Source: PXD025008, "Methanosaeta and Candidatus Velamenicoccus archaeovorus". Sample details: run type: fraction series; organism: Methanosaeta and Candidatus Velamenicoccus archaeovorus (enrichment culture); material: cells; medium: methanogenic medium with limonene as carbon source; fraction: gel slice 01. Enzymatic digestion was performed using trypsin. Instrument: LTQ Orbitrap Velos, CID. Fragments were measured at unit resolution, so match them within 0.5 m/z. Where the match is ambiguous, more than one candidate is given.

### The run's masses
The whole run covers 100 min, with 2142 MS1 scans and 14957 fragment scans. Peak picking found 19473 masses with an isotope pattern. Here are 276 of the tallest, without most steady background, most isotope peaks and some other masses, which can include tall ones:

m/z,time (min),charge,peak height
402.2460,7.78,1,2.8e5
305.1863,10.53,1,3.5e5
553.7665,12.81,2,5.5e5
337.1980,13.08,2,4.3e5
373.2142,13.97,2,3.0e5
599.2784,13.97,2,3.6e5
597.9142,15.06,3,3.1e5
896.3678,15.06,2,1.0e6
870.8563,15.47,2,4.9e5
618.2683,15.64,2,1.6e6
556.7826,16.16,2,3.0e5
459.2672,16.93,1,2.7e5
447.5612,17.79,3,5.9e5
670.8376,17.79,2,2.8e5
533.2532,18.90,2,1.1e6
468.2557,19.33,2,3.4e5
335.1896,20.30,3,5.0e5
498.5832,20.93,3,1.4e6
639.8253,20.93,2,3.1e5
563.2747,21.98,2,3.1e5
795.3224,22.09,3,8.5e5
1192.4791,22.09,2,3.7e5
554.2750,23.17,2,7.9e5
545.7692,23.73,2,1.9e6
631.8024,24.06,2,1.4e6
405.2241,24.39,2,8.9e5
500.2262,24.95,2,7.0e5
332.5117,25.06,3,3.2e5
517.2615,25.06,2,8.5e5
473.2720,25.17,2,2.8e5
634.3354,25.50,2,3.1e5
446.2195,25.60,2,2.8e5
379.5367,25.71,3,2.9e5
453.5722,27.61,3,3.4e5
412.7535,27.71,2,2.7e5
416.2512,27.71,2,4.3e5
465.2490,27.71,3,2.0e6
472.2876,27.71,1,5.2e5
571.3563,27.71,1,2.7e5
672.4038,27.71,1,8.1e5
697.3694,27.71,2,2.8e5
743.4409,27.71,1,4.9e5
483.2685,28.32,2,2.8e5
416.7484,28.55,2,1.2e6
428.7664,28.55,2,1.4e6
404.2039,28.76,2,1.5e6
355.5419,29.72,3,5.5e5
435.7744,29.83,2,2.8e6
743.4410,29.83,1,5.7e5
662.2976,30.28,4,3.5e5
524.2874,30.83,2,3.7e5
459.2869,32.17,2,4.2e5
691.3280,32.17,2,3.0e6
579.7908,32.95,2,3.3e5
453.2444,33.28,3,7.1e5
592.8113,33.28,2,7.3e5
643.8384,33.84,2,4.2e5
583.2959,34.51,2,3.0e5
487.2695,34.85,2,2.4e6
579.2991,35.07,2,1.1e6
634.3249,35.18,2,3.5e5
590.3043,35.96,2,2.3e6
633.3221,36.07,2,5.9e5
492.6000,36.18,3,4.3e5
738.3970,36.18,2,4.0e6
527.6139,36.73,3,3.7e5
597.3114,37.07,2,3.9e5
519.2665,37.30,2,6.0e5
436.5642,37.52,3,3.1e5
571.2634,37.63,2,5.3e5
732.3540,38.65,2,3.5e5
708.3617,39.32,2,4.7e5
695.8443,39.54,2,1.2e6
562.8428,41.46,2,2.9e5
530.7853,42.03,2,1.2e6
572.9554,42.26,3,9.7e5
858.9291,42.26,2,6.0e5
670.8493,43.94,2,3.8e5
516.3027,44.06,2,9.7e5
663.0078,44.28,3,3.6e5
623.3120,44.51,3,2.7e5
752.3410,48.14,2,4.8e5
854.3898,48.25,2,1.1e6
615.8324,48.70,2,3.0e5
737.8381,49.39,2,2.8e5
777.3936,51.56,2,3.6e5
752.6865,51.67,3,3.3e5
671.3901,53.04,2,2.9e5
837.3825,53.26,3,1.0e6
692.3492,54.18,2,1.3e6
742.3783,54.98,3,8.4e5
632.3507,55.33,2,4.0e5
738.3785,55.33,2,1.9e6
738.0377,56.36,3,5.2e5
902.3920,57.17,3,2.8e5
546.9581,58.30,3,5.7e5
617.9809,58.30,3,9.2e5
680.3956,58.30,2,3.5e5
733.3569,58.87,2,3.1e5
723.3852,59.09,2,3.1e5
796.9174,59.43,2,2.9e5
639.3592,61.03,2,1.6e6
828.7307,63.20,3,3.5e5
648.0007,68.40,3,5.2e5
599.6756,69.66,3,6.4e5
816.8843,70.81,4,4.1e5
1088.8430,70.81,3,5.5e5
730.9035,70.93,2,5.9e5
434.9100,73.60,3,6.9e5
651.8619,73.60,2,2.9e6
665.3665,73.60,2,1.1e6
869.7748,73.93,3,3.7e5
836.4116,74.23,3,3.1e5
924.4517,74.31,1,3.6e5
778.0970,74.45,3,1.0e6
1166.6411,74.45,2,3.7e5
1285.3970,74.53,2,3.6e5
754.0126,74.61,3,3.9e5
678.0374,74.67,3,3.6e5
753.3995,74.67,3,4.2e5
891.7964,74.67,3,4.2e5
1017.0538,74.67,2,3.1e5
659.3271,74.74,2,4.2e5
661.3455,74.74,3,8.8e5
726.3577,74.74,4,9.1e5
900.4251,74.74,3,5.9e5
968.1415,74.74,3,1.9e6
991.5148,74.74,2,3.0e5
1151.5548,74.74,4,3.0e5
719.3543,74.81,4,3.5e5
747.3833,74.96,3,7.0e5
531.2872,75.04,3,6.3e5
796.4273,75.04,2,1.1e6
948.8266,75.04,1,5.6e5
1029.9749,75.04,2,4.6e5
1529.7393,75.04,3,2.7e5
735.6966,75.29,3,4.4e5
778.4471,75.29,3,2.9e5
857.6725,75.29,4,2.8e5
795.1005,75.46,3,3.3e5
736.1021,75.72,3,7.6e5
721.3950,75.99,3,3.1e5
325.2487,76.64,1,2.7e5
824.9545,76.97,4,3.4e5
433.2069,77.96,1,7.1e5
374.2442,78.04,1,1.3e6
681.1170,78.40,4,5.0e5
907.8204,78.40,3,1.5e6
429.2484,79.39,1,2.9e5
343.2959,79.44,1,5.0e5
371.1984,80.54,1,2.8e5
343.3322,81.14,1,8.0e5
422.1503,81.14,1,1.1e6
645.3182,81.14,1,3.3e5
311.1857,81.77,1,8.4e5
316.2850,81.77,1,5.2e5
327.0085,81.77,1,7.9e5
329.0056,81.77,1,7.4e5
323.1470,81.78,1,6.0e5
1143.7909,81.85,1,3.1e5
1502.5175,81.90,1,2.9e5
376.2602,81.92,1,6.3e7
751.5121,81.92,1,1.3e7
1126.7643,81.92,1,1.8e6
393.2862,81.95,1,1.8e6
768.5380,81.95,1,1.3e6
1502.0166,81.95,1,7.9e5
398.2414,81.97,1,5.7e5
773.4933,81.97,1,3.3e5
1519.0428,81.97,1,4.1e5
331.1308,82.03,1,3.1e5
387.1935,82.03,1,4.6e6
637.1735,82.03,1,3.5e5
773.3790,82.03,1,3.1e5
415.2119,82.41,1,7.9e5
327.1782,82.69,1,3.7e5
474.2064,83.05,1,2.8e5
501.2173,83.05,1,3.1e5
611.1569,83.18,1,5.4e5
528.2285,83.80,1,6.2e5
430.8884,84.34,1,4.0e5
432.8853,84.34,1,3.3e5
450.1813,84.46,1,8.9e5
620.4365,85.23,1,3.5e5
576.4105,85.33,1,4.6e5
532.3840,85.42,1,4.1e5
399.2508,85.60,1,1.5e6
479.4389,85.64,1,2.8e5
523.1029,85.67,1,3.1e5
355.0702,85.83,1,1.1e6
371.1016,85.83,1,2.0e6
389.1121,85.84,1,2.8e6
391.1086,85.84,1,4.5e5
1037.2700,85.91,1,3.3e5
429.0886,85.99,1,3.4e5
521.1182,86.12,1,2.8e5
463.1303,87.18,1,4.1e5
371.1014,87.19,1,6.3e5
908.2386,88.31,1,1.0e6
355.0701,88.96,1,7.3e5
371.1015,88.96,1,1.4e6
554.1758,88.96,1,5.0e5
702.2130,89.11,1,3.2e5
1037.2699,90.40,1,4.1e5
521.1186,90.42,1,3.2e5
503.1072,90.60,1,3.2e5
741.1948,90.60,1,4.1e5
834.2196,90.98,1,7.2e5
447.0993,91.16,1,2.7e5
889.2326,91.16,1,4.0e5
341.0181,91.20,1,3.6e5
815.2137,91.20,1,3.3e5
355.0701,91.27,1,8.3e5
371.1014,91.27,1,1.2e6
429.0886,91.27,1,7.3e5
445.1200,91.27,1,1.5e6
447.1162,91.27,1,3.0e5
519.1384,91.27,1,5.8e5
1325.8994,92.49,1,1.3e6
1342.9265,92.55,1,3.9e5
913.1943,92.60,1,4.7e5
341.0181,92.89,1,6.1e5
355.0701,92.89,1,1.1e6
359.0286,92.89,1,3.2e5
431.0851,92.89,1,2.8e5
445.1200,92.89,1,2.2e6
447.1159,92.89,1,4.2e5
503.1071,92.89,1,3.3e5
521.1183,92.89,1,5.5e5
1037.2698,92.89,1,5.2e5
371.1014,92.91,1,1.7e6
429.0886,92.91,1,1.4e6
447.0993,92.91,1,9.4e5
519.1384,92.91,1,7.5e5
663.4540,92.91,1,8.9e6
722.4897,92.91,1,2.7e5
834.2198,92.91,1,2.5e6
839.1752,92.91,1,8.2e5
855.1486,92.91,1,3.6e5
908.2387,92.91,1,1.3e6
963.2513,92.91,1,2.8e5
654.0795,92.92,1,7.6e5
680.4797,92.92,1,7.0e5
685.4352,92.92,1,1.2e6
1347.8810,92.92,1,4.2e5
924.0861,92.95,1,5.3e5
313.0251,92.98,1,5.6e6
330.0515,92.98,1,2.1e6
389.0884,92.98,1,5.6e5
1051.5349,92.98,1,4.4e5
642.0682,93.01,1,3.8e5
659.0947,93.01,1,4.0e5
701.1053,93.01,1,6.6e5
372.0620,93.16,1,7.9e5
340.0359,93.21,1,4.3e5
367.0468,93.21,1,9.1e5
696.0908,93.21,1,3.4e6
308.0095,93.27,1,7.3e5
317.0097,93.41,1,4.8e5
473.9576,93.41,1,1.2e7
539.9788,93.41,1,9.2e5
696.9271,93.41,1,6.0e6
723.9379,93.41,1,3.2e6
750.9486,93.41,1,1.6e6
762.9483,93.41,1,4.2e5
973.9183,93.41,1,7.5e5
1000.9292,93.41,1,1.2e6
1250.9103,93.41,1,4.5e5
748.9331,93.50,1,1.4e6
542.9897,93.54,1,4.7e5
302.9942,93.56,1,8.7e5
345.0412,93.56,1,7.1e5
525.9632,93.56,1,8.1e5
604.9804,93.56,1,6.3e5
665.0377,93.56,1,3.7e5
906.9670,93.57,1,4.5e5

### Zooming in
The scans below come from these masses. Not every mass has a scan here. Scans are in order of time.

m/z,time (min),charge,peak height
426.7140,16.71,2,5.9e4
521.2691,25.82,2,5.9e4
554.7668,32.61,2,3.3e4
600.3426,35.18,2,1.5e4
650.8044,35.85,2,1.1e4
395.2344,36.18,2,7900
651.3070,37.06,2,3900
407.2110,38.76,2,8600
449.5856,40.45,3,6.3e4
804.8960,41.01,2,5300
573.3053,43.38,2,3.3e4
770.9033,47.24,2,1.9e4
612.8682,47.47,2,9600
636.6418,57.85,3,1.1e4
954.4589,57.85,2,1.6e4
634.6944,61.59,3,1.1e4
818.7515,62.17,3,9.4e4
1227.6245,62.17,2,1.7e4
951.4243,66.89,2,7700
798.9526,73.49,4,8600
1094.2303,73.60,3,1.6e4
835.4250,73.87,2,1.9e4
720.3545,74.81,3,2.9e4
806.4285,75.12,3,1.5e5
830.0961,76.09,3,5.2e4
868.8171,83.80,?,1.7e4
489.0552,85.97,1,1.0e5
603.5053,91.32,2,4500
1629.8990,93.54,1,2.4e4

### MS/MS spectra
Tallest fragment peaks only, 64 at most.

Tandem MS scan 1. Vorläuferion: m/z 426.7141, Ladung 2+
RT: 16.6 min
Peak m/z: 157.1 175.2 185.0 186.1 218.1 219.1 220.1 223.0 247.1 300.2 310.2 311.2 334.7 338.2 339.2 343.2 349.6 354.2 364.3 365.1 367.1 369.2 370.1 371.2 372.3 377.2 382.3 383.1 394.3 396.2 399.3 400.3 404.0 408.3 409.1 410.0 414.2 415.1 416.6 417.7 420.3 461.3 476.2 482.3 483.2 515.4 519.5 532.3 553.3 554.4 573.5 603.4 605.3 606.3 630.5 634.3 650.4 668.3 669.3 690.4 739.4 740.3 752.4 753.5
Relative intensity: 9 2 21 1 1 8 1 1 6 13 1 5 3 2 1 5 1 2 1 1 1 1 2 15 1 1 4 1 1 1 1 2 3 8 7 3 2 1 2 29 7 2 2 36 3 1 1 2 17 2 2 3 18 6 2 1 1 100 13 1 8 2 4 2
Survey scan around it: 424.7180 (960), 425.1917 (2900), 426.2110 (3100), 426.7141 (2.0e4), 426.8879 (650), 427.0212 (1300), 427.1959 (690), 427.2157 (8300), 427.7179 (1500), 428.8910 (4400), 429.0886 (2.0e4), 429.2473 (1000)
Peak annotations:
- 338.2: y2 +YR
- 482.3: y4 +GS
- 553.3: y5 +A
- 668.3: y6 +D
- 334.7: y6²⁺
- 739.4: y7 +A
- 185.0: b2 +LA
- 300.2: b3 +D
- 371.2: b4 +A
- 408.3: y3-NH3
- 343.2: a4
- 400.3: a5
- 157.1: a2 or y1-H2O
- 417.7: parent-H2O²⁺
- 372.3: b4 13C
- 483.2: y4 13C
- 554.4: y5 13C
- 669.3: y6 13C
- 740.3: y7 13C
Sequence: LADAGSYR
Confidence: almost certain, 99%
Alternatives: none close

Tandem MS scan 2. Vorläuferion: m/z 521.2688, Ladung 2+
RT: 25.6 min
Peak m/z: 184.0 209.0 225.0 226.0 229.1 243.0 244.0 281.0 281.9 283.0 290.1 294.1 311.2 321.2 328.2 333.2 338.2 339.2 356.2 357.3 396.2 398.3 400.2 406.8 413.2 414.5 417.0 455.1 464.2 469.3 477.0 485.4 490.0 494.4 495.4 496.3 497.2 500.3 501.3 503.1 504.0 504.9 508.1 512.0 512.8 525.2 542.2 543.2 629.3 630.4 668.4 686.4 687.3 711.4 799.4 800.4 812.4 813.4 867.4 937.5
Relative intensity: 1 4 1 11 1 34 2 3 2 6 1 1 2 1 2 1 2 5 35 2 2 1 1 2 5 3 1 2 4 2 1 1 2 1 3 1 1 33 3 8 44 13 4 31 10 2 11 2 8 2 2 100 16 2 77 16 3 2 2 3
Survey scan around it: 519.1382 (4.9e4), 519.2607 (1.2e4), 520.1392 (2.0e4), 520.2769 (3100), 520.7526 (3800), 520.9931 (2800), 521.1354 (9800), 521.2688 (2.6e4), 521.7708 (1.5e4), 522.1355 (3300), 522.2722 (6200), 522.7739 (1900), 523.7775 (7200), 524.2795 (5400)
Peak annotations:
- 500.3: y4
- 629.3: y5 +E
- 686.4: y6 +G
- 799.4: y7 +I
- 464.2: y8²⁺ +Q
- 243.0: b2 +NQ
- 356.2: b3 +I
- 413.2: b4 +G
- 542.2: b5 +E
- 668.4: y6-H2O
- 226.0: b2-NH3
- 339.2: b3-NH3
- 512.0: parent-H2O²⁺
- 357.3: b3 13C
- 501.3: y4 13C
- 543.2: b5 13C
- 630.4: y5 13C
- 687.3: y6 13C
- 800.4: y7 13C
Sequence: NQIGEPLDR
Confidence: almost certain, 99%
Alternatives: none close

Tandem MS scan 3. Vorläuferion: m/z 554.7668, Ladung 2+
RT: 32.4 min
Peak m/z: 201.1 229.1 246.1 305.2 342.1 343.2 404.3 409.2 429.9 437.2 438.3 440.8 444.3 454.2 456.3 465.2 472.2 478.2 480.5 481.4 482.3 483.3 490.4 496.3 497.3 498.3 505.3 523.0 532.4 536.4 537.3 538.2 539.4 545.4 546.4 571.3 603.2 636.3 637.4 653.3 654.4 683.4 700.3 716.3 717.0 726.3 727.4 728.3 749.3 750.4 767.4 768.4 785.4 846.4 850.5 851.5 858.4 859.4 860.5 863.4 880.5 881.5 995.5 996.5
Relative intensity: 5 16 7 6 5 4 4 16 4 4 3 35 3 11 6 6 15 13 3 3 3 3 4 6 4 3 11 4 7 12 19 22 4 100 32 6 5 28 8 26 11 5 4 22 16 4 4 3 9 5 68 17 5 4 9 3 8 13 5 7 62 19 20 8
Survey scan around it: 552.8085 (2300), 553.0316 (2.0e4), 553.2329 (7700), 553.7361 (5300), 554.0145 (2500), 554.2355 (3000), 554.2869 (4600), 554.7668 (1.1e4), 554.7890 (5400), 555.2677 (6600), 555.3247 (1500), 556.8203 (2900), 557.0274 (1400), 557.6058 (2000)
Peak annotations:
- 246.1: y2 +AR
- 409.2: y3 +Y
- 538.2: y4 +E
- 653.3: y5 +D
- 767.4: y6 +N
- 880.5: y7 +I
- 440.8: y7²⁺
- 995.5: y8 +D
- 229.1: b2 +ID
- 342.1: b3 +I
- 456.3: b4 +N
- 571.3: b5 +D
- 700.3: b6 +E
- 636.3: y5-NH3
- 749.3: y6-H2O
- 683.4: b6-NH3
- 846.4: b7-NH3
- 201.1: a2
- 545.4: parent-H2O²⁺
- 539.4: y4 13C
- 637.4: y5-NH3 13C
- 654.4: y5 13C
- 750.4: y6-H2O 13C
- 768.4: y6 13C
- 881.5: y7 13C
- 996.5: y8 13C
Sequence: IDINDEYAR
Confidence: almost certain, 99%
Alternatives: none close

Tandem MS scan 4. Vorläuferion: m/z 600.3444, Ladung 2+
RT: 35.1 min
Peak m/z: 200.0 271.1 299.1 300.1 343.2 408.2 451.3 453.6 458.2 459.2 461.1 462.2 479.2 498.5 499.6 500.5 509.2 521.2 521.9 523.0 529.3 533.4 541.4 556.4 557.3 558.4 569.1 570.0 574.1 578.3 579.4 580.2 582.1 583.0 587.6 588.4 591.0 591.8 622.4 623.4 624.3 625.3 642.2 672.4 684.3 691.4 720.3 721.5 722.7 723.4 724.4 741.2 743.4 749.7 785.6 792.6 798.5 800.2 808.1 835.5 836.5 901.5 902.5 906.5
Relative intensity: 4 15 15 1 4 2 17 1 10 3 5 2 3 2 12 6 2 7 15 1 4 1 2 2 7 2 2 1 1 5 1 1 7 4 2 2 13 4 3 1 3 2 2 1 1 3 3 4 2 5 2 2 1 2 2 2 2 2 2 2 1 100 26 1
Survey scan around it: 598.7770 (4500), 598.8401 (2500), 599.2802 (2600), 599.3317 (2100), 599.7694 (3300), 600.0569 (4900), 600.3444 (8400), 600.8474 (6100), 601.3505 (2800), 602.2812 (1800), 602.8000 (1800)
Peak annotations:
- 408.2: y3 +M[+15.9949]NK
- 479.2: y4 +A
- 578.3: y5 +V
- 691.4: y6 +I
- 901.5: y8 +PI
- 451.3: y8²⁺
- 529.3: y10²⁺ +GV
- 200.0: b3 +AAG
- 299.1: b4 +V
- 622.4: b7 +PII
- 721.5: b8 +V
- 792.6: b9 +A
- 461.1: y4-H2O
- 271.1: a4
- 591.0: parent-H2O²⁺
- 579.4: y5 13C
- 623.4: b7 13C
- 902.5: y8 13C
Sequence: AAGVPIIVAM[+15.9949]NK
Confidence: almost certain, 99%
Alternatives: none close

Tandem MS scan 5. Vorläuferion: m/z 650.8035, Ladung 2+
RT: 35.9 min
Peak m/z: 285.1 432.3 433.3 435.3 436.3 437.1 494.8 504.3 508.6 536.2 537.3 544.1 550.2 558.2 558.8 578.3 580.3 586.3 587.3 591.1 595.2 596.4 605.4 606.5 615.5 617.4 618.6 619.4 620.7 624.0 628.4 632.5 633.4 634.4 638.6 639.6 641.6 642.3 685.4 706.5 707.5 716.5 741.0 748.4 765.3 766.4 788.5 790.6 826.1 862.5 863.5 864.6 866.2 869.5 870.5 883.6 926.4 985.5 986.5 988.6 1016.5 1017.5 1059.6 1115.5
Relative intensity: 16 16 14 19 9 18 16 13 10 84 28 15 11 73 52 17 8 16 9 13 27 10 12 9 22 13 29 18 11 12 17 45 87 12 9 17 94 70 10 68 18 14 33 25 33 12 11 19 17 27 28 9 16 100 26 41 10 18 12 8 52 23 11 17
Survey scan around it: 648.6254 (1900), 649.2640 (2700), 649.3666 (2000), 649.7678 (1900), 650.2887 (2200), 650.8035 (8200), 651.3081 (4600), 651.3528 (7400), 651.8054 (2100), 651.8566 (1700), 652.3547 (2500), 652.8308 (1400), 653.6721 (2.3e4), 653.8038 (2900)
Peak annotations:
- 435.3: y3 +MER
- 536.2: y4 +T
- 706.5: y6 +GI
- 869.5: y7 +Y
- 1016.5: y8 +M[+15.9949]
- 1115.5: y9 +V
- 558.2: y9²⁺
- 615.5: y10²⁺ +N
- 285.1: b3 +ANV
- 432.3: b4 +M[+15.9949]
- 595.2: b5 +Y
- 765.3: b7 +GI
- 578.3: b5-NH3
- 748.4: b7-NH3
- 641.6: parent-H2O²⁺
- 537.3: y4 13C
- 707.5: y6 13C
- 766.4: b7 13C
- 870.5: y7 13C
- 1017.5: y8 13C
Sequence: ANVM[+15.9949]YGITMER
Confidence: almost certain, 99%
Alternatives: none close

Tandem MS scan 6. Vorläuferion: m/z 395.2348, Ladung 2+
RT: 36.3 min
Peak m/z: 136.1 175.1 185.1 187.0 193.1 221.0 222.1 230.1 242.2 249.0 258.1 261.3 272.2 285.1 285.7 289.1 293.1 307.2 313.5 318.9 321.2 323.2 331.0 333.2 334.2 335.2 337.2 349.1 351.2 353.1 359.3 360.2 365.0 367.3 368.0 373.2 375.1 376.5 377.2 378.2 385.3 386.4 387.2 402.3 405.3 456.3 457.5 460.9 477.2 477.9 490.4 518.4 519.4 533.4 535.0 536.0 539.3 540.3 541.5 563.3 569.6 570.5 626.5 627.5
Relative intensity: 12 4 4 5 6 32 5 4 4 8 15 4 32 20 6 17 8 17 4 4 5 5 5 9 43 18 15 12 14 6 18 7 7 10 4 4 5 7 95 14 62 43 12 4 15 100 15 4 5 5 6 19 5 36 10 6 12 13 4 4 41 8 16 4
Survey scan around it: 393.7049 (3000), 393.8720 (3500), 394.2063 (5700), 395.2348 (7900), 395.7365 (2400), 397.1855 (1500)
Peak annotations:
- 175.1: y1 +R
- 272.2: y2 +P
- 385.3: y3 +I
- 456.3: y4 +A
- 569.6: y5 +L
- 626.5: y6 +G
- 221.0: b2 +YG
- 334.2: b3 +L
- 405.3: b4 +A
- 518.4: b5 +I
- 367.3: y3-H2O
- 193.1: a2
- 490.4: a5
- 457.5: y4 13C
- 519.4: b5 13C
- 570.5: y5 13C
- 627.5: y6 13C
Sequence: YGLAIPR
Confidence: almost certain, 99%
Alternatives: none close

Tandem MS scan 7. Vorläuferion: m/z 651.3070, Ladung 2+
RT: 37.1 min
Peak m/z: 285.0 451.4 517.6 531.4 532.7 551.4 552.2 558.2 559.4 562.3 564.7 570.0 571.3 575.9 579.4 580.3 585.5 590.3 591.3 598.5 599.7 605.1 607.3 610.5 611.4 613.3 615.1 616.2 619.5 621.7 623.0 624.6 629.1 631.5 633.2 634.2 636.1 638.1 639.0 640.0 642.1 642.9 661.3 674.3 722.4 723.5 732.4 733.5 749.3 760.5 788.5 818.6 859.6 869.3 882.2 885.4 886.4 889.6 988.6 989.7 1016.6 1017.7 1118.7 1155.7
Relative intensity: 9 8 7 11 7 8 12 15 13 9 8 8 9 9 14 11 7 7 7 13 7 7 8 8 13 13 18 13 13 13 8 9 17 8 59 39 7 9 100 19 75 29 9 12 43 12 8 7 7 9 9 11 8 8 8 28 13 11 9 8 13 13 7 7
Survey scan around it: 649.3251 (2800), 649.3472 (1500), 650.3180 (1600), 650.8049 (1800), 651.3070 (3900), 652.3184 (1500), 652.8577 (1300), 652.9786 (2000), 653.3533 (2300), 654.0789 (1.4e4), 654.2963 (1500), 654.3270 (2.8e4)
Peak annotations:
- 451.4: y3 +M[+15.9949]ER
- 552.2: y4 +T
- 722.4: y6 +GI
- 885.4: y7 +Y
- 1016.6: y8 +M
- 579.4: b5
- 749.3: b7 +GI
- 562.3: b5-NH3
- 732.4: b7-NH3
- 551.4: a5
- 642.1: parent-H2O²⁺
- 723.5: y6 13C
- 886.4: y7 13C
Sequence: ANVMYGITM[+15.9949]ER picked at isotope +1
Confidence: almost certain, 99%
Alternatives: none close

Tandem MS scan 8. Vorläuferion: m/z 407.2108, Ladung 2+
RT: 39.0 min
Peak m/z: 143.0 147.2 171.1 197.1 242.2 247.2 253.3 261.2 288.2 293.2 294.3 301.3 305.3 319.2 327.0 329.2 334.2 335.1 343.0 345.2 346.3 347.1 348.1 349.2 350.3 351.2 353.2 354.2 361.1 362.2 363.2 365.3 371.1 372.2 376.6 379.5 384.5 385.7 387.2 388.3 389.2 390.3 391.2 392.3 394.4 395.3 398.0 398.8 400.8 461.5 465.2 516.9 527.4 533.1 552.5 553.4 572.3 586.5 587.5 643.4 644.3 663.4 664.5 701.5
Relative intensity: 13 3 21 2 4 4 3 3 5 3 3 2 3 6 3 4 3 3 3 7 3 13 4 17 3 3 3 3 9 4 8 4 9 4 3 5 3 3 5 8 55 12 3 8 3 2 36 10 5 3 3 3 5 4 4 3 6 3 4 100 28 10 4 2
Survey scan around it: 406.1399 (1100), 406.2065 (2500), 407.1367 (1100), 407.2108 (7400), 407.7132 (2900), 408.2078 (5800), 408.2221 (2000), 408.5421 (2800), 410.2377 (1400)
Peak annotations: nothing assigned
Sequence: no confident match

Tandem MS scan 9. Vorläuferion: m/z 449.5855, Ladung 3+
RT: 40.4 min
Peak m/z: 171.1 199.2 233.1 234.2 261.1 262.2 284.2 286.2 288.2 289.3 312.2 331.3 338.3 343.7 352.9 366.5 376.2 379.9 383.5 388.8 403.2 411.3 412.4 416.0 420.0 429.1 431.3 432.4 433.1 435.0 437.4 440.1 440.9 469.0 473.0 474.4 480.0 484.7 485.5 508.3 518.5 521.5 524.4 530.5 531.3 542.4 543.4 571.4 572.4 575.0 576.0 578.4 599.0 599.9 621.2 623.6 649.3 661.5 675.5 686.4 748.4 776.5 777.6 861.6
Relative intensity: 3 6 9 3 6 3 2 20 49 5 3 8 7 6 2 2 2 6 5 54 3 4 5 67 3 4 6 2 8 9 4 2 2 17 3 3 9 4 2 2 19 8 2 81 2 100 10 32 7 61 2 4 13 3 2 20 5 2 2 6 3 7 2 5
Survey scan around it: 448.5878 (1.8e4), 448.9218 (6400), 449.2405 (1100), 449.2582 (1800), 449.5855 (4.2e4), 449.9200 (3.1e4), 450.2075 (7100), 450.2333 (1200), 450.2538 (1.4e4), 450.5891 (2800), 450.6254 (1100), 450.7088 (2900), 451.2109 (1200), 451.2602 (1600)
Peak annotations:
- 288.2: y2 +LR
- 403.2: y3 +D
- 474.4: y4 +A
- 571.4: y5 +P
- 286.2: y5²⁺
- 686.4: y6 +D
- 343.7: y6²⁺
- 412.4: y7²⁺ +H
- 469.0: y8²⁺ +L
- 518.5: y9²⁺ +V
- 575.0: y10²⁺ +L
- 623.6: y11²⁺ +P
- 416.0: y11³⁺
- 199.2: b2 +TP
- 312.2: b3 +L
- 411.3: b4 +V
- 524.4: b5 +L
- 661.5: b6 +H
- 331.3: b6²⁺
- 776.5: b7 +D
- 388.8: b7²⁺
- 437.4: b8²⁺ +P
- 473.0: b9²⁺ +A
- 530.5: b10²⁺ +D
- 521.5: b10-H2O²⁺
- 171.1: a2
- 284.2: a3
- 572.4: y5 13C
- 777.6: b7 13C
Sequence: TPLVLHDPADLR
Confidence: almost certain, 99%
Alternatives: none close

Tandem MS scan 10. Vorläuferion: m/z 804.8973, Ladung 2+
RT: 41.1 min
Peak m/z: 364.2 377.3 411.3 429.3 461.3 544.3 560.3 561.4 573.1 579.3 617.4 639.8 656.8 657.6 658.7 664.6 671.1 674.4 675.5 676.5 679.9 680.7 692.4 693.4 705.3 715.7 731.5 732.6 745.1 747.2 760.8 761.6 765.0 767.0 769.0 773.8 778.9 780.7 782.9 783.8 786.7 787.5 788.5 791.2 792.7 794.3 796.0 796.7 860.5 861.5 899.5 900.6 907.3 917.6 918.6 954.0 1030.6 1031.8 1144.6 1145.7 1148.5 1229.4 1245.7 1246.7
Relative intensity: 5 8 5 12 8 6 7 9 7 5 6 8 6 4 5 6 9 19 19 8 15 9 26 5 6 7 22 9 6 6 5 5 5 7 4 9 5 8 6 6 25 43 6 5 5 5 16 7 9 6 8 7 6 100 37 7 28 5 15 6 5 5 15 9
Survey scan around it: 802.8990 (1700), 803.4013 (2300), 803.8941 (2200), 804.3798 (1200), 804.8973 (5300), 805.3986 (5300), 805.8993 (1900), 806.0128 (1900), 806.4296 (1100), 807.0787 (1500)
Peak annotations:
- 461.3: y4
- 560.3: y5 +V
- 617.4: y6 +G
- 731.5: y7 +N
- 860.5: y8 +E
- 917.6: y9 +G
- 1030.6: y10 +I
- 1144.6: y11 +N
- 1245.7: y12 +T
- 679.9: y13²⁺ +L
- 364.2: b3 +SYL
- 579.3: b5 +TN
- 692.4: b6 +I
- 899.5: y9-H2O
- 671.1: y13-H2O²⁺
- 561.4: b5-H2O
- 674.4: b6-H2O
- 675.5: b6-NH3
- 796.0: parent-H2O²⁺
- 676.5: b6-NH3 13C
- 693.4: b6 13C
- 732.6: y7 13C
- 918.6: y9 13C
- 1031.8: y10 13C
- 1145.7: y11 13C
- 1246.7: y12 13C
Sequence: SYLTNIGENGVENAK
Confidence: almost certain, 99%
Alternatives: none close

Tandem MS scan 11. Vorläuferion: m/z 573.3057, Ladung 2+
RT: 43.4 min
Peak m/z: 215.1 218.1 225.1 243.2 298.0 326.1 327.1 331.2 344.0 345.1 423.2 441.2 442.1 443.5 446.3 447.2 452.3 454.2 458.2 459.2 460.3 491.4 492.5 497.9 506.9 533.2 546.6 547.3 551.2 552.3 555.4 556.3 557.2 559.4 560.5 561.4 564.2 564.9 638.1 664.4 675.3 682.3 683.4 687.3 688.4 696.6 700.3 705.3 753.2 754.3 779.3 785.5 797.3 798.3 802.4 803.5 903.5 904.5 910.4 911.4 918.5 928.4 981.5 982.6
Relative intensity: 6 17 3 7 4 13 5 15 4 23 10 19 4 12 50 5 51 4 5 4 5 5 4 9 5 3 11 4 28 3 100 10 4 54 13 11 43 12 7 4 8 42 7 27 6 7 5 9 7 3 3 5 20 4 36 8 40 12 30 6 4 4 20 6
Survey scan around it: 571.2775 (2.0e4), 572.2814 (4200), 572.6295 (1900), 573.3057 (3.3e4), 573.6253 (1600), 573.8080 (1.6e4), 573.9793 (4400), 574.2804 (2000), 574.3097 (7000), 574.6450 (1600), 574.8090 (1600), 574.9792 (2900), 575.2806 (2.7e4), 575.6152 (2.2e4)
Peak annotations:
- 218.1: y2 +AK
- 331.2: y3 +I
- 446.3: y4 +D
- 559.4: y5 +L
- 687.3: y6 +Q
- 802.4: y7 +D
- 903.5: y8 +T
- 452.3: y8²⁺
- 243.2: b2 +EL
- 459.2: b4 +TD
- 700.3: b6 +QL
- 928.4: b8 +DI
- 785.5: y7-NH3
- 225.1: b2-H2O
- 326.1: b3-H2O
- 441.2: b4-H2O
- 682.3: b6-H2O
- 797.3: b7-H2O
- 910.4: b8-H2O
- 981.5: b9-H2O
- 215.1: a2
- 564.2: parent-H2O²⁺
- 447.2: y4 13C
- 560.5: y5 13C
- 688.4: y6 13C
- 803.5: y7 13C
- 904.5: y8 13C
Sequence: ELTDQLDIAK
Confidence: almost certain, 99%
Alternatives: none close

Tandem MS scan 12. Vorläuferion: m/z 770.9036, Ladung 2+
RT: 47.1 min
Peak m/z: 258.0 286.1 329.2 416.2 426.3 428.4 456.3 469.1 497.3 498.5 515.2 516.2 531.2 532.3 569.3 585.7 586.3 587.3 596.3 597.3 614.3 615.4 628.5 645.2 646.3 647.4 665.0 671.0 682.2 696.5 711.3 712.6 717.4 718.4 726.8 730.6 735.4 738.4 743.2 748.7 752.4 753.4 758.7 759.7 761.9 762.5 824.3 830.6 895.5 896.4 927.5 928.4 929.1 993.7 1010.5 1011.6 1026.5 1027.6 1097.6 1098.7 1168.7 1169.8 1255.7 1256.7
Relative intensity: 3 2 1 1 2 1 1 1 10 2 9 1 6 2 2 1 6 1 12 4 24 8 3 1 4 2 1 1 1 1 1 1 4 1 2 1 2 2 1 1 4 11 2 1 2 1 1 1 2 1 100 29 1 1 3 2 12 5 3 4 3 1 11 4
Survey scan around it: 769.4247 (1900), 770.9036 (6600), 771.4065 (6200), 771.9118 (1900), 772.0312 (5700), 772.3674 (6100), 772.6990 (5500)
Peak annotations:
- 531.2: y5
- 646.3: y6 +D
- 717.4: y7 +A
- 927.5: y9 +PI
- 1026.5: y10 +V
- 1097.6: y11 +A
- 1168.7: y12 +A
- 1255.7: y13 +S
- 628.5: y13²⁺
- 515.2: b5
- 614.3: b6 +V
- 1010.5: b10
- 497.3: b5-H2O
- 596.3: b6-H2O
- 258.0: a2
- 586.3: a6
- 498.5: b5-H2O 13C
- 516.2: b5 13C
- 532.3: y5 13C
- 597.3: b6-H2O 13C
- 615.4: b6 13C
- 647.4: y6 13C
- 718.4: y7 13C
- 928.4: y9 13C
- 1027.6: y10 13C
- 1169.8: y12 13C
- 1256.7: y13 13C
Sequence: WVSAAVPIADPETGK
Confidence: almost certain, 99%
Alternatives: none close

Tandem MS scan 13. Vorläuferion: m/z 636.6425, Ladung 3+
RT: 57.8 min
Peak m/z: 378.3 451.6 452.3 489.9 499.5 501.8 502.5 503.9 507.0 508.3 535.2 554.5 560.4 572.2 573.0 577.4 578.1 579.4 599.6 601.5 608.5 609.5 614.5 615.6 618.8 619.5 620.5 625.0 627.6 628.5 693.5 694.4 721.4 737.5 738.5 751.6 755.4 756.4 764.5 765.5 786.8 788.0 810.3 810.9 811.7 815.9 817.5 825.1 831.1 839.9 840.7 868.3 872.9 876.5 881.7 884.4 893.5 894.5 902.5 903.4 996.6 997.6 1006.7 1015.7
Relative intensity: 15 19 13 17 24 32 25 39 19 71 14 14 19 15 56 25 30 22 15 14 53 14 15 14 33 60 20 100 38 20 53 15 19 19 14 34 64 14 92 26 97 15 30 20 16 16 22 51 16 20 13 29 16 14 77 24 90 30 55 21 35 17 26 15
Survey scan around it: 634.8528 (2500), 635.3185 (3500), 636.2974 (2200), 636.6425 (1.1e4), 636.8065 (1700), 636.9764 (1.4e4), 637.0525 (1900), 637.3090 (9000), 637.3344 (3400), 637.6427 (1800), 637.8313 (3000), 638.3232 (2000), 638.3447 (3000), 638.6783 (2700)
Peak annotations:
- 579.4: y5
- 693.5: y6 +N
- 764.5: y7 +A
- 893.5: y8 +E
- 1006.7: y9 +L
- 503.9: y9²⁺
- 577.4: y10²⁺ +F
- 755.4: b8
- 902.5: b9 +F
- 508.3: b10²⁺ +L
- 573.0: b11²⁺ +E
- 608.5: b12²⁺ +A
- 751.6: b15²⁺ +NDG
- 825.1: b16²⁺ +F
- 881.7: b17²⁺ +L
- 876.5: y8-NH3
- 884.4: b9-H2O
- 694.4: y6 13C
- 756.4: b8 13C
- 765.5: y7 13C
- 894.5: y8 13C
- 903.4: b9 13C
Sequence: QTPGDQGAFLEANDGFLK
Confidence: almost certain, 99%
Alternatives: none close

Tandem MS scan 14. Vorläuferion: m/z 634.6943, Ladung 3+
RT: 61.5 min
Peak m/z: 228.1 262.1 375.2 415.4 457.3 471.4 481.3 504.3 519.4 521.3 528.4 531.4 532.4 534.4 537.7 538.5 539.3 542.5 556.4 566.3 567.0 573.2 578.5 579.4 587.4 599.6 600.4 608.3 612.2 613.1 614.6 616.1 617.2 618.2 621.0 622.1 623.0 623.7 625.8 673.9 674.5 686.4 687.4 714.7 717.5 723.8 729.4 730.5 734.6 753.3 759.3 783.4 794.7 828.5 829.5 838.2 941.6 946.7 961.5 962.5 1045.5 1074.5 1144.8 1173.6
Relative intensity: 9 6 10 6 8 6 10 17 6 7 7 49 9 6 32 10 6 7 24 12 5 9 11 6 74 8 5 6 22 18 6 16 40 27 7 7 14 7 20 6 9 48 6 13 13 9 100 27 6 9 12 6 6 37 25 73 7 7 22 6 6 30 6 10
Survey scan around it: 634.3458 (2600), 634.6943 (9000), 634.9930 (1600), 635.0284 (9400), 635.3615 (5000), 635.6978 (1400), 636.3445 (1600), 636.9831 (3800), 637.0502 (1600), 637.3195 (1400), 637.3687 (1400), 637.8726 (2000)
Peak annotations:
- 531.4: y5
- 729.4: y7 +VV
- 828.5: y8 +V
- 941.6: y9 +L
- 471.4: y9²⁺
- 673.9: y14²⁺
- 723.8: y15²⁺ +V
- 794.7: y17²⁺ +AA
- 838.2: y18²⁺ +S
- 228.1: b2 +NI
- 457.3: b5 +SAA
- 556.4: b6 +V
- 961.5: b11
- 481.3: b11²⁺
- 1074.5: b12 +L
- 537.7: b12²⁺
- 1173.6: b13 +V
- 587.4: b13²⁺
- 686.4: b15²⁺ +VV
- 612.2: y6-H2O
- 578.5: b13-H2O²⁺
- 759.3: y16²⁺ or b8-NH3
- 532.4: y5 13C
- 730.5: y7 13C
- 829.5: y8 13C
- 962.5: b11 13C
Sequence: NISAAVGYGGALVVVPSISK
Confidence: almost certain, 99%
Alternatives: none close

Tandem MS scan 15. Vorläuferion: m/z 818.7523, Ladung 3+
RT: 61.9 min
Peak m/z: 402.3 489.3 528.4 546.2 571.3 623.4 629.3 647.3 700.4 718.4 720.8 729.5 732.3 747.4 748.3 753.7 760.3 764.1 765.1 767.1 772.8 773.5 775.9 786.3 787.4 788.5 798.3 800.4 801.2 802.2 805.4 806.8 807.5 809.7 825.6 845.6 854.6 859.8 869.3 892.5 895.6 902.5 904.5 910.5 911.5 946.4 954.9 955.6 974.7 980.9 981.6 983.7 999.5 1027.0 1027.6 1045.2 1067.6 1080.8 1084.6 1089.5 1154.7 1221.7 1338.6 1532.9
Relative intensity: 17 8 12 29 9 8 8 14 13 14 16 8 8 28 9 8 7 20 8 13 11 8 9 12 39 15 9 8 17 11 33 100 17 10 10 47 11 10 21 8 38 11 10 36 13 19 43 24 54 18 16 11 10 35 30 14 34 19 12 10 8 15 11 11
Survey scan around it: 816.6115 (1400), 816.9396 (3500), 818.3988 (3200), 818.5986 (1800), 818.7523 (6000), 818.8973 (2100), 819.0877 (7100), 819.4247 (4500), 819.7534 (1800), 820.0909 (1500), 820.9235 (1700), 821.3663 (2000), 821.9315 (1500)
Peak annotations:
- 402.3: y4
- 489.3: y5 +S
- 546.2: y6 +G
- 647.3: y7 +T
- 718.4: y8 +A
- 805.4: y9 +S
- 904.5: y10 +V
- 772.8: y16²⁺
- 854.6: y17²⁺ +Y
- 1089.5: y22²⁺
- 747.4: b7
- 910.5: b8 +Y
- 1221.7: b11 +PDV
- 732.3: b13²⁺ +IE
- 775.9: b14²⁺ +S
- 825.6: b15²⁺ +V
- 954.9: b18²⁺ +SAT
- 983.7: b19²⁺ +G
- 1027.0: b20²⁺ +S
- 1154.7: b23²⁺ +PSA
- 528.4: y6-H2O
- 700.4: y8-H2O
- 787.4: y9-H2O
- 764.1: y16-H2O²⁺
- 845.6: y17-H2O²⁺
- 1045.2: y21-H2O²⁺
- 729.5: b7-H2O
- 892.5: b8-H2O
- 767.1: b14-H2O²⁺
- 895.6: b17-H2O²⁺
- 974.7: b19-H2O²⁺
- 748.3: b7 13C
- 788.5: y9-H2O 13C
- 911.5: b8 13C
Sequence: YLAQGTLYPDVIESVSATGSPSAK
Confidence: highly likely, 90%
Alternatives: none close

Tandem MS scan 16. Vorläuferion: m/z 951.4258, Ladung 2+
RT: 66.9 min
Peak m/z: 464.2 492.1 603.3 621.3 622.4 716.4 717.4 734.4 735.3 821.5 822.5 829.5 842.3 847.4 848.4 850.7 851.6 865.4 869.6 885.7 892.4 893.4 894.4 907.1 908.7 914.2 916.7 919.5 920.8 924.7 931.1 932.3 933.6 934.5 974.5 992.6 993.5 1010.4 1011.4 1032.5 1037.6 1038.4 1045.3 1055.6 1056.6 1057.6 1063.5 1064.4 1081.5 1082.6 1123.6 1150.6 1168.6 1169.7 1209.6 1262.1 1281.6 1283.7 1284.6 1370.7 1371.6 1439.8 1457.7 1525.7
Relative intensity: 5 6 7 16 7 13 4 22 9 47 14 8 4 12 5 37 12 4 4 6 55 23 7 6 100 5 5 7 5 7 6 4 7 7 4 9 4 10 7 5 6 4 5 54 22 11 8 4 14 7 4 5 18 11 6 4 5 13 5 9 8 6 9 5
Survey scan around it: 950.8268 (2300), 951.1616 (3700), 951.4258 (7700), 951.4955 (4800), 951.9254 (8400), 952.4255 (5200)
Peak annotations:
- 492.1: y4
- 621.3: y5 +E
- 821.5: y7 +SL
- 892.4: y8 +A
- 1055.6: y9 +Y
- 1168.6: y10 +L
- 1283.7: y11 +D
- 1370.7: y12 +S
- 1457.7: y13 +S
- 847.4: b8
- 1010.4: b9 +Y
- 1081.5: b10 +A
- 1281.6: b12 +SL
- 1525.7: b14 +ED
- 603.3: y5-H2O
- 1037.6: y9-H2O
- 1439.8: y13-H2O
- 829.5: b8-H2O
- 992.6: b9-H2O
- 1063.5: b10-H2O
- 716.4: b7-H2O or y6-H2O
- 734.4: b7 or y6
- 622.4: y5 13C
- 822.5: y7 13C
- 848.4: b8 13C
- 893.4: y8 13C
- 993.5: b9-H2O 13C
- 1011.4: b9 13C
- 1056.6: y9 13C
- 1064.4: b10-H2O 13C
- 1082.6: b10 13C
- 1169.7: y10 13C
- 1284.6: y11 13C
- 1371.6: y12 13C
Sequence: LSEDSSDLYASLEDMAR
Confidence: almost certain, 99%
Alternatives: none close

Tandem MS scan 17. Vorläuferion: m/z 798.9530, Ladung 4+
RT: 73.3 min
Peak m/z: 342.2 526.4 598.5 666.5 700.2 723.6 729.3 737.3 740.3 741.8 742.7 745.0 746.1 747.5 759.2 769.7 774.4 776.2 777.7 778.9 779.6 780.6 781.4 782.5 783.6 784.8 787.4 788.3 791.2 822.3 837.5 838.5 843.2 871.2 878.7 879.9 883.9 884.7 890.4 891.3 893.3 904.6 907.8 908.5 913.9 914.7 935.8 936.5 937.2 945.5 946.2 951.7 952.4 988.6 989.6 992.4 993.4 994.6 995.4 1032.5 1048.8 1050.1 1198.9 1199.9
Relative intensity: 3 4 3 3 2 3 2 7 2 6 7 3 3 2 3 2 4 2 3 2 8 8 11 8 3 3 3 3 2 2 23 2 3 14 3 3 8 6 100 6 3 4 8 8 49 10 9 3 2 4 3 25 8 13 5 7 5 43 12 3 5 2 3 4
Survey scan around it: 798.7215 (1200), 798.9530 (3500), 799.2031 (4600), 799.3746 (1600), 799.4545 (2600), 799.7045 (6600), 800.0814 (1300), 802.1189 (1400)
Peak annotations:
- 598.5: y5
- 843.2: y15²⁺
- 878.7: y16²⁺ +A
- 935.8: y17²⁺ +N
- 1048.8: y19²⁺ +LI
- 780.6: y22³⁺ +DGA
- 1198.9: y23²⁺ +G
- 871.2: y25³⁺ +TI
- 913.9: y27³⁺ +AG
- 994.6: y29³⁺ +EL
- 342.2: b3 +VLE
- 526.4: b5 +LA
- 883.9: y26-H2O³⁺
- 779.6: b8-H2O
- 837.5: y24³⁺ or b9-NH3
- 951.7: b10-H2O or y28³⁺
Sequence: VLELAGTIGDGALINASNPKDFDVAIPIIKK
Confidence: almost certain, 99%
Alternatives: none close

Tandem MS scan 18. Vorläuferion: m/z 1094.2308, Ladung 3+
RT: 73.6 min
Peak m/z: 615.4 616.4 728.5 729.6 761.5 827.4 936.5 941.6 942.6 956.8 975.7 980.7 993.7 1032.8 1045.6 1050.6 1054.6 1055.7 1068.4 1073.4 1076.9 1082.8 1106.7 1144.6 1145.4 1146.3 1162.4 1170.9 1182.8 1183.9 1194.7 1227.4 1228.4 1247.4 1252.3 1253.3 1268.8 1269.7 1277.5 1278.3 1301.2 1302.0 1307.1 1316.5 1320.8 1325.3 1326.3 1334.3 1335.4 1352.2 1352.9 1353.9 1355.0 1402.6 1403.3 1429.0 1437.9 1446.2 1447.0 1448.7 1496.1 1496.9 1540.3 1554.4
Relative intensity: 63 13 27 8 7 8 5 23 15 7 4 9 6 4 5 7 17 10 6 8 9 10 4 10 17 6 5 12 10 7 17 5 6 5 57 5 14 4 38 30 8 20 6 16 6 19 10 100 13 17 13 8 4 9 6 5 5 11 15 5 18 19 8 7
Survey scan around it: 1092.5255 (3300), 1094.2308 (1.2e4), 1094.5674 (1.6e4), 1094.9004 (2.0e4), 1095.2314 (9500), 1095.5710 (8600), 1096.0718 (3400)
Peak annotations:
- 615.4: y6
- 728.5: y7 +I
- 827.4: y8 +V
- 941.6: y9 +N
- 1054.6: y10 +L
- 1182.8: y11 +Q
- 1352.9: y13 +GI
- 936.5: y17²⁺
- 1144.6: y21²⁺
- 1194.7: y22²⁺ +V
- 1301.2: y24²⁺ +VD
- 1402.6: y26²⁺ +TT
- 1170.9: b22²⁺
- 1277.5: b24²⁺ +NV
- 1446.2: b27²⁺ or y27²⁺
- 1496.1: b28²⁺ or y28²⁺
- 616.4: y6 13C
- 729.6: y7 13C
- 942.6: y9 13C
- 1055.7: y10 13C
- 1183.9: y11 13C
- 1353.9: y13 13C
Sequence: SSDTSTTVDVSLESYKDIGIQLNVIPQVSGK
Confidence: highly likely, 90%
Alternatives: none close

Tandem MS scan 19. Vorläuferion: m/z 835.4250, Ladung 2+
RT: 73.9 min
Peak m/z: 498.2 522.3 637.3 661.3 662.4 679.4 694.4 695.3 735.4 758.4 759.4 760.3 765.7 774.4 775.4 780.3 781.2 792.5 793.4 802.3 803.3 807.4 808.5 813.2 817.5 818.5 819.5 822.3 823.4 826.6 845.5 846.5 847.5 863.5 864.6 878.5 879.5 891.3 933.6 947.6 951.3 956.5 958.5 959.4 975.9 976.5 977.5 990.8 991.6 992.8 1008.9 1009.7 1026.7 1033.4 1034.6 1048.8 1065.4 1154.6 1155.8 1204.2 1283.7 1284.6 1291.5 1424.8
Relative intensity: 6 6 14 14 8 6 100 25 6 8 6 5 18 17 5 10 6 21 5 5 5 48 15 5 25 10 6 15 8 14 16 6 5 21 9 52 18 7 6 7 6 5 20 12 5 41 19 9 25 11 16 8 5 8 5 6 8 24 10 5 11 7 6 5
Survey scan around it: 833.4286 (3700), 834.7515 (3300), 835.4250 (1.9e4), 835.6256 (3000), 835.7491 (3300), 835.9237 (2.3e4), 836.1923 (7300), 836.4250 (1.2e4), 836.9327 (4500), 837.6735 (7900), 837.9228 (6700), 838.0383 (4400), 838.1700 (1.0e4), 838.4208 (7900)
Peak annotations:
- 522.3: y4
- 637.3: y5 +D
- 694.4: y6 +G
- 807.4: y7 +I
- 878.5: y8 +A
- 991.6: y9 +L
- 1154.6: y10 +Y
- 1283.7: y11 +E
- 679.4: b6
- 792.5: b7 +L
- 863.5: b8 +A
- 976.5: b9 +I
- 1424.8: b13
- 498.2: b5-H2O
- 661.3: b6-H2O
- 774.4: b7-H2O
- 845.5: b8-H2O
- 958.5: b9-H2O
- 826.6: parent-H2O²⁺
- 662.4: b6-H2O 13C
- 695.3: y6 13C
- 775.4: b7-H2O 13C
- 793.4: b7 13C
- 808.5: y7 13C
- 846.5: b8-H2O 13C
- 864.6: b8 13C
- 879.5: y8 13C
- 959.4: b9-H2O 13C
- 977.5: b9 13C
- 992.8: y9 13C
- 1155.8: y10 13C
- 1284.6: y11 13C
Sequence: ESGLEYLAIGDYLAR
Confidence: almost certain, 99%
Alternatives: none close

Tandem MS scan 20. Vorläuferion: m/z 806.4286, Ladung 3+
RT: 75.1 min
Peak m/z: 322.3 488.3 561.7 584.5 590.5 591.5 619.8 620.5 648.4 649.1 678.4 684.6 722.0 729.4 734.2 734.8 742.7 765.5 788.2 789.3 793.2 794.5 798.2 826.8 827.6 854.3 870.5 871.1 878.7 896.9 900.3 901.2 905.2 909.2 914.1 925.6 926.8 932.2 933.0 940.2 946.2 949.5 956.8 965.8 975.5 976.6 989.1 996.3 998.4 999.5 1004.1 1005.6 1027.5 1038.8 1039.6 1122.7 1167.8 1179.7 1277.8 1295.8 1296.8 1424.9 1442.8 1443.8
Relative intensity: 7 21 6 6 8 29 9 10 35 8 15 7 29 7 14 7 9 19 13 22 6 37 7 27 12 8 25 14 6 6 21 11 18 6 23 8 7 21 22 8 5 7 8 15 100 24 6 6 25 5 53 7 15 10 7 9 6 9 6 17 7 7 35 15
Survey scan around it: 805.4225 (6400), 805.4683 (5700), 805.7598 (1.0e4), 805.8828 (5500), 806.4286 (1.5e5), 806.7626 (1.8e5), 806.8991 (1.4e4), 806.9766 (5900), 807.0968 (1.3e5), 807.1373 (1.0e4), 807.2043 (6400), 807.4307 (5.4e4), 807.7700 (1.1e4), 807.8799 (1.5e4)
Peak annotations:
- 322.3: y2 +FR
- 591.5: y5 +PGD
- 678.4: y6 +S
- 765.5: y7 +S
- 975.5: y9 +PI
- 488.3: y9²⁺
- 1122.7: y10 +F
- 1179.7: y11 +G
- 590.5: y11²⁺
- 854.3: y16²⁺
- 932.2: y18²⁺ +GV
- 925.6: b9
- 1038.8: b10 +I
- 1167.8: b11 +E
- 619.8: b12²⁺ +A
- 1295.8: b13 +G
- 648.4: b13²⁺
- 1442.8: b14 +F
- 722.0: b14²⁺
- 870.5: b17²⁺ +PIS
- 914.1: b18²⁺ +S
- 1277.8: b13-H2O
- 1424.9: b14-H2O
- 905.2: b18-H2O²⁺
- 976.6: y9 13C
- 1296.8: b13 13C
- 1443.8: b14 13C
Sequence: QLVTLGVDVIEAGFPISSPGDFR
Confidence: almost certain, 98%
Alternatives: none close

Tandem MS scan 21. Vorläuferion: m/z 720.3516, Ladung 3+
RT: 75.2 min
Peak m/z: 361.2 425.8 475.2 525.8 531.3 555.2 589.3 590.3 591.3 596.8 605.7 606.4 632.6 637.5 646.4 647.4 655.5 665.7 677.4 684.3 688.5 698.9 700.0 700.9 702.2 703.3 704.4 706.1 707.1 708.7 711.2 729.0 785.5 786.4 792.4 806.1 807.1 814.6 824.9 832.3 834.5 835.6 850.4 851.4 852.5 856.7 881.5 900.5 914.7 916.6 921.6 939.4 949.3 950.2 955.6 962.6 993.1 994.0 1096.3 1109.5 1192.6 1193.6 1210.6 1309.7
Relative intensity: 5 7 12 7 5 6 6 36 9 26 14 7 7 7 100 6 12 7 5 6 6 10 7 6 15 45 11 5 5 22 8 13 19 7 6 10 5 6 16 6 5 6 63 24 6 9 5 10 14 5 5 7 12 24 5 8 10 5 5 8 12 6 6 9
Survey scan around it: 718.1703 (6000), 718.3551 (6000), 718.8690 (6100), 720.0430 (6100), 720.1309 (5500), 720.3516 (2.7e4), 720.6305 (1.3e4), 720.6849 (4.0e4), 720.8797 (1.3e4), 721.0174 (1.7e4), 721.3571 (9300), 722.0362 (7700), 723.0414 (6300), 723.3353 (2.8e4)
Peak annotations:
- 361.2: y2 +WR
- 475.2: y3 +N
- 590.3: y4 +D
- 703.3: y5 +L
- 850.4: y6 +F
- 425.8: y6²⁺
- 525.8: y8²⁺ +TV
- 684.3: y11²⁺ +FGL
- 531.3: b6
- 792.4: b9 +GM[+15.9949]G
- 939.4: b10 +F
- 1109.5: b12 +GL
- 555.2: b12²⁺
- 1210.6: b13 +T
- 605.7: b13²⁺
- 1309.7: b14 +V
- 655.5: b14²⁺
- 729.0: b15²⁺ +F
- 785.5: b16²⁺ +L
- 993.1: b19²⁺ +DNW
- 832.3: y6-H2O
- 806.1: y14-H2O²⁺
- 1192.6: b13-H2O
- 596.8: b13-H2O²⁺
- 646.4: b14-H2O²⁺
- 949.3: y17²⁺ or y7
- 591.3: y4 13C
- 704.4: y5 13C
- 851.4: y6 13C
- 1193.6: b13-H2O 13C
Sequence: FGGPATGM[+15.9949]GFGLTVFLDNWR
Confidence: almost certain, 99%
Alternatives: none close

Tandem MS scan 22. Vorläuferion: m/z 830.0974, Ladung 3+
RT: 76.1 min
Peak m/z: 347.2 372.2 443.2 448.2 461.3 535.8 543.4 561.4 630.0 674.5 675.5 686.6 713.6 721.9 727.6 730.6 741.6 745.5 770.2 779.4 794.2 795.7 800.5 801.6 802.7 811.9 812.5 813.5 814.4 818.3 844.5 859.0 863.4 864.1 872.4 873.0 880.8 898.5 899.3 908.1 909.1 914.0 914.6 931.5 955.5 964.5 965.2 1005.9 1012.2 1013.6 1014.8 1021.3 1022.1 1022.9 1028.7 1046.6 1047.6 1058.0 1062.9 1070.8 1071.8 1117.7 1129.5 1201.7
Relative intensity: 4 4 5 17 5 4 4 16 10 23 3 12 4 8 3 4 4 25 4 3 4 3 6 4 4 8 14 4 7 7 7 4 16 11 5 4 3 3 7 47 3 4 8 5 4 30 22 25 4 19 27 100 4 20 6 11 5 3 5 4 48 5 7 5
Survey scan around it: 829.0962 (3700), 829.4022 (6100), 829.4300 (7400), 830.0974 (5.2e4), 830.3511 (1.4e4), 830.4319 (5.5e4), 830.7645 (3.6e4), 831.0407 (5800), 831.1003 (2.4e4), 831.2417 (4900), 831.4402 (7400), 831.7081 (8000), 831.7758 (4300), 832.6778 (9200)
Peak annotations:
- 347.2: y3 +DGR
- 448.2: y4 +T
- 561.4: y5 +I
- 674.5: y6 +L
- 745.5: y7 +A
- 931.5: y9 +SV
- 1046.6: y10 +D
- 1117.7: y11 +A
- 1014.8: y21²⁺
- 461.3: b4
- 1013.6: b10
- 1201.7: b12 +GM
- 630.0: b13²⁺ +G
- 686.6: b14²⁺ +L
- 721.9: b15²⁺ +A
- 908.1: b19²⁺
- 964.5: b20²⁺ +L
- 1021.3: b21²⁺ +I
- 1071.8: b22²⁺ +T
- 543.4: y5-H2O
- 1028.7: y10-H2O
- 1005.9: y21-H2O²⁺
- 675.5: y6 13C
- 1047.6: y10 13C
Sequence: EM[+15.9949]LAPTAAIVGMGLADSVALITDGR
Confidence: almost certain, 99%
Alternatives: none close

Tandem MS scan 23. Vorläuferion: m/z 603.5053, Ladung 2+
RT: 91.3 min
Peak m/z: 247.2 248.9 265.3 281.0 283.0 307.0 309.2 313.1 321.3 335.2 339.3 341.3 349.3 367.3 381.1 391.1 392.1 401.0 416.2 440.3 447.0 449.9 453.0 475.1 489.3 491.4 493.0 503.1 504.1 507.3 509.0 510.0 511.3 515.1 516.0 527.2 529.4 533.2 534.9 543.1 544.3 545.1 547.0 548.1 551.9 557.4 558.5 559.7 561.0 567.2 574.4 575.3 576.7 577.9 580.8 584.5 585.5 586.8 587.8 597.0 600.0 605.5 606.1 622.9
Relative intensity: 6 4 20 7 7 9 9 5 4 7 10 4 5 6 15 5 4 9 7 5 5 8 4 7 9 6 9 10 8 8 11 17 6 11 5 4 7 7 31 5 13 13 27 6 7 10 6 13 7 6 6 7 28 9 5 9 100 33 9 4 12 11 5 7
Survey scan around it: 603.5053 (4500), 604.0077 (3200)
Peak annotations: nothing assigned
Sequence: no confident match

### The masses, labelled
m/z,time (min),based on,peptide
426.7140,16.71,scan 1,LADAGSYR
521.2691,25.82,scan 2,NQIGEPLDR
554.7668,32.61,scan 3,IDINDEYAR
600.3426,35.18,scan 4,AAGVPIIVAM[+15.9949]NK
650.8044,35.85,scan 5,ANVM[+15.9949]YGITMER
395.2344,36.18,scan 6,YGLAIPR
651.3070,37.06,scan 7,ANVMYGITM[+15.9949]ER picked at isotope +1
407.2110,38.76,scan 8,unlabelled
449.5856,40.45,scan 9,TPLVLHDPADLR
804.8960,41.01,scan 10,SYLTNIGENGVENAK
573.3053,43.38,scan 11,ELTDQLDIAK
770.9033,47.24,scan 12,WVSAAVPIADPETGK
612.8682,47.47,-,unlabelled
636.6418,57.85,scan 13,QTPGDQGAFLEANDGFLK
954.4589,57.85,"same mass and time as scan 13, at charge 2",QTPGDQGAFLEANDGFLK
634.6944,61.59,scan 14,NISAAVGYGGALVVVPSISK
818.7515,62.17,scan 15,YLAQGTLYPDVIESVSATGSPSAK
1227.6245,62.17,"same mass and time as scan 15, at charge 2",YLAQGTLYPDVIESVSATGSPSAK
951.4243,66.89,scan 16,LSEDSSDLYASLEDMAR
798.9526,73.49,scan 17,VLELAGTIGDGALINASNPKDFDVAIPIIKK
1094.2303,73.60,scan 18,SSDTSTTVDVSLESYKDIGIQLNVIPQVSGK
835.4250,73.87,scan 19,ESGLEYLAIGDYLAR
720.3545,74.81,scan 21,FGGPATGM[+15.9949]GFGLTVFLDNWR
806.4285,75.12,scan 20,QLVTLGVDVIEAGFPISSPGDFR
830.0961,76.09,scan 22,EM[+15.9949]LAPTAAIVGMGLADSVALITDGR
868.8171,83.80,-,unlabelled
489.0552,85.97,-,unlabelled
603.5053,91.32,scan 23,unlabelled
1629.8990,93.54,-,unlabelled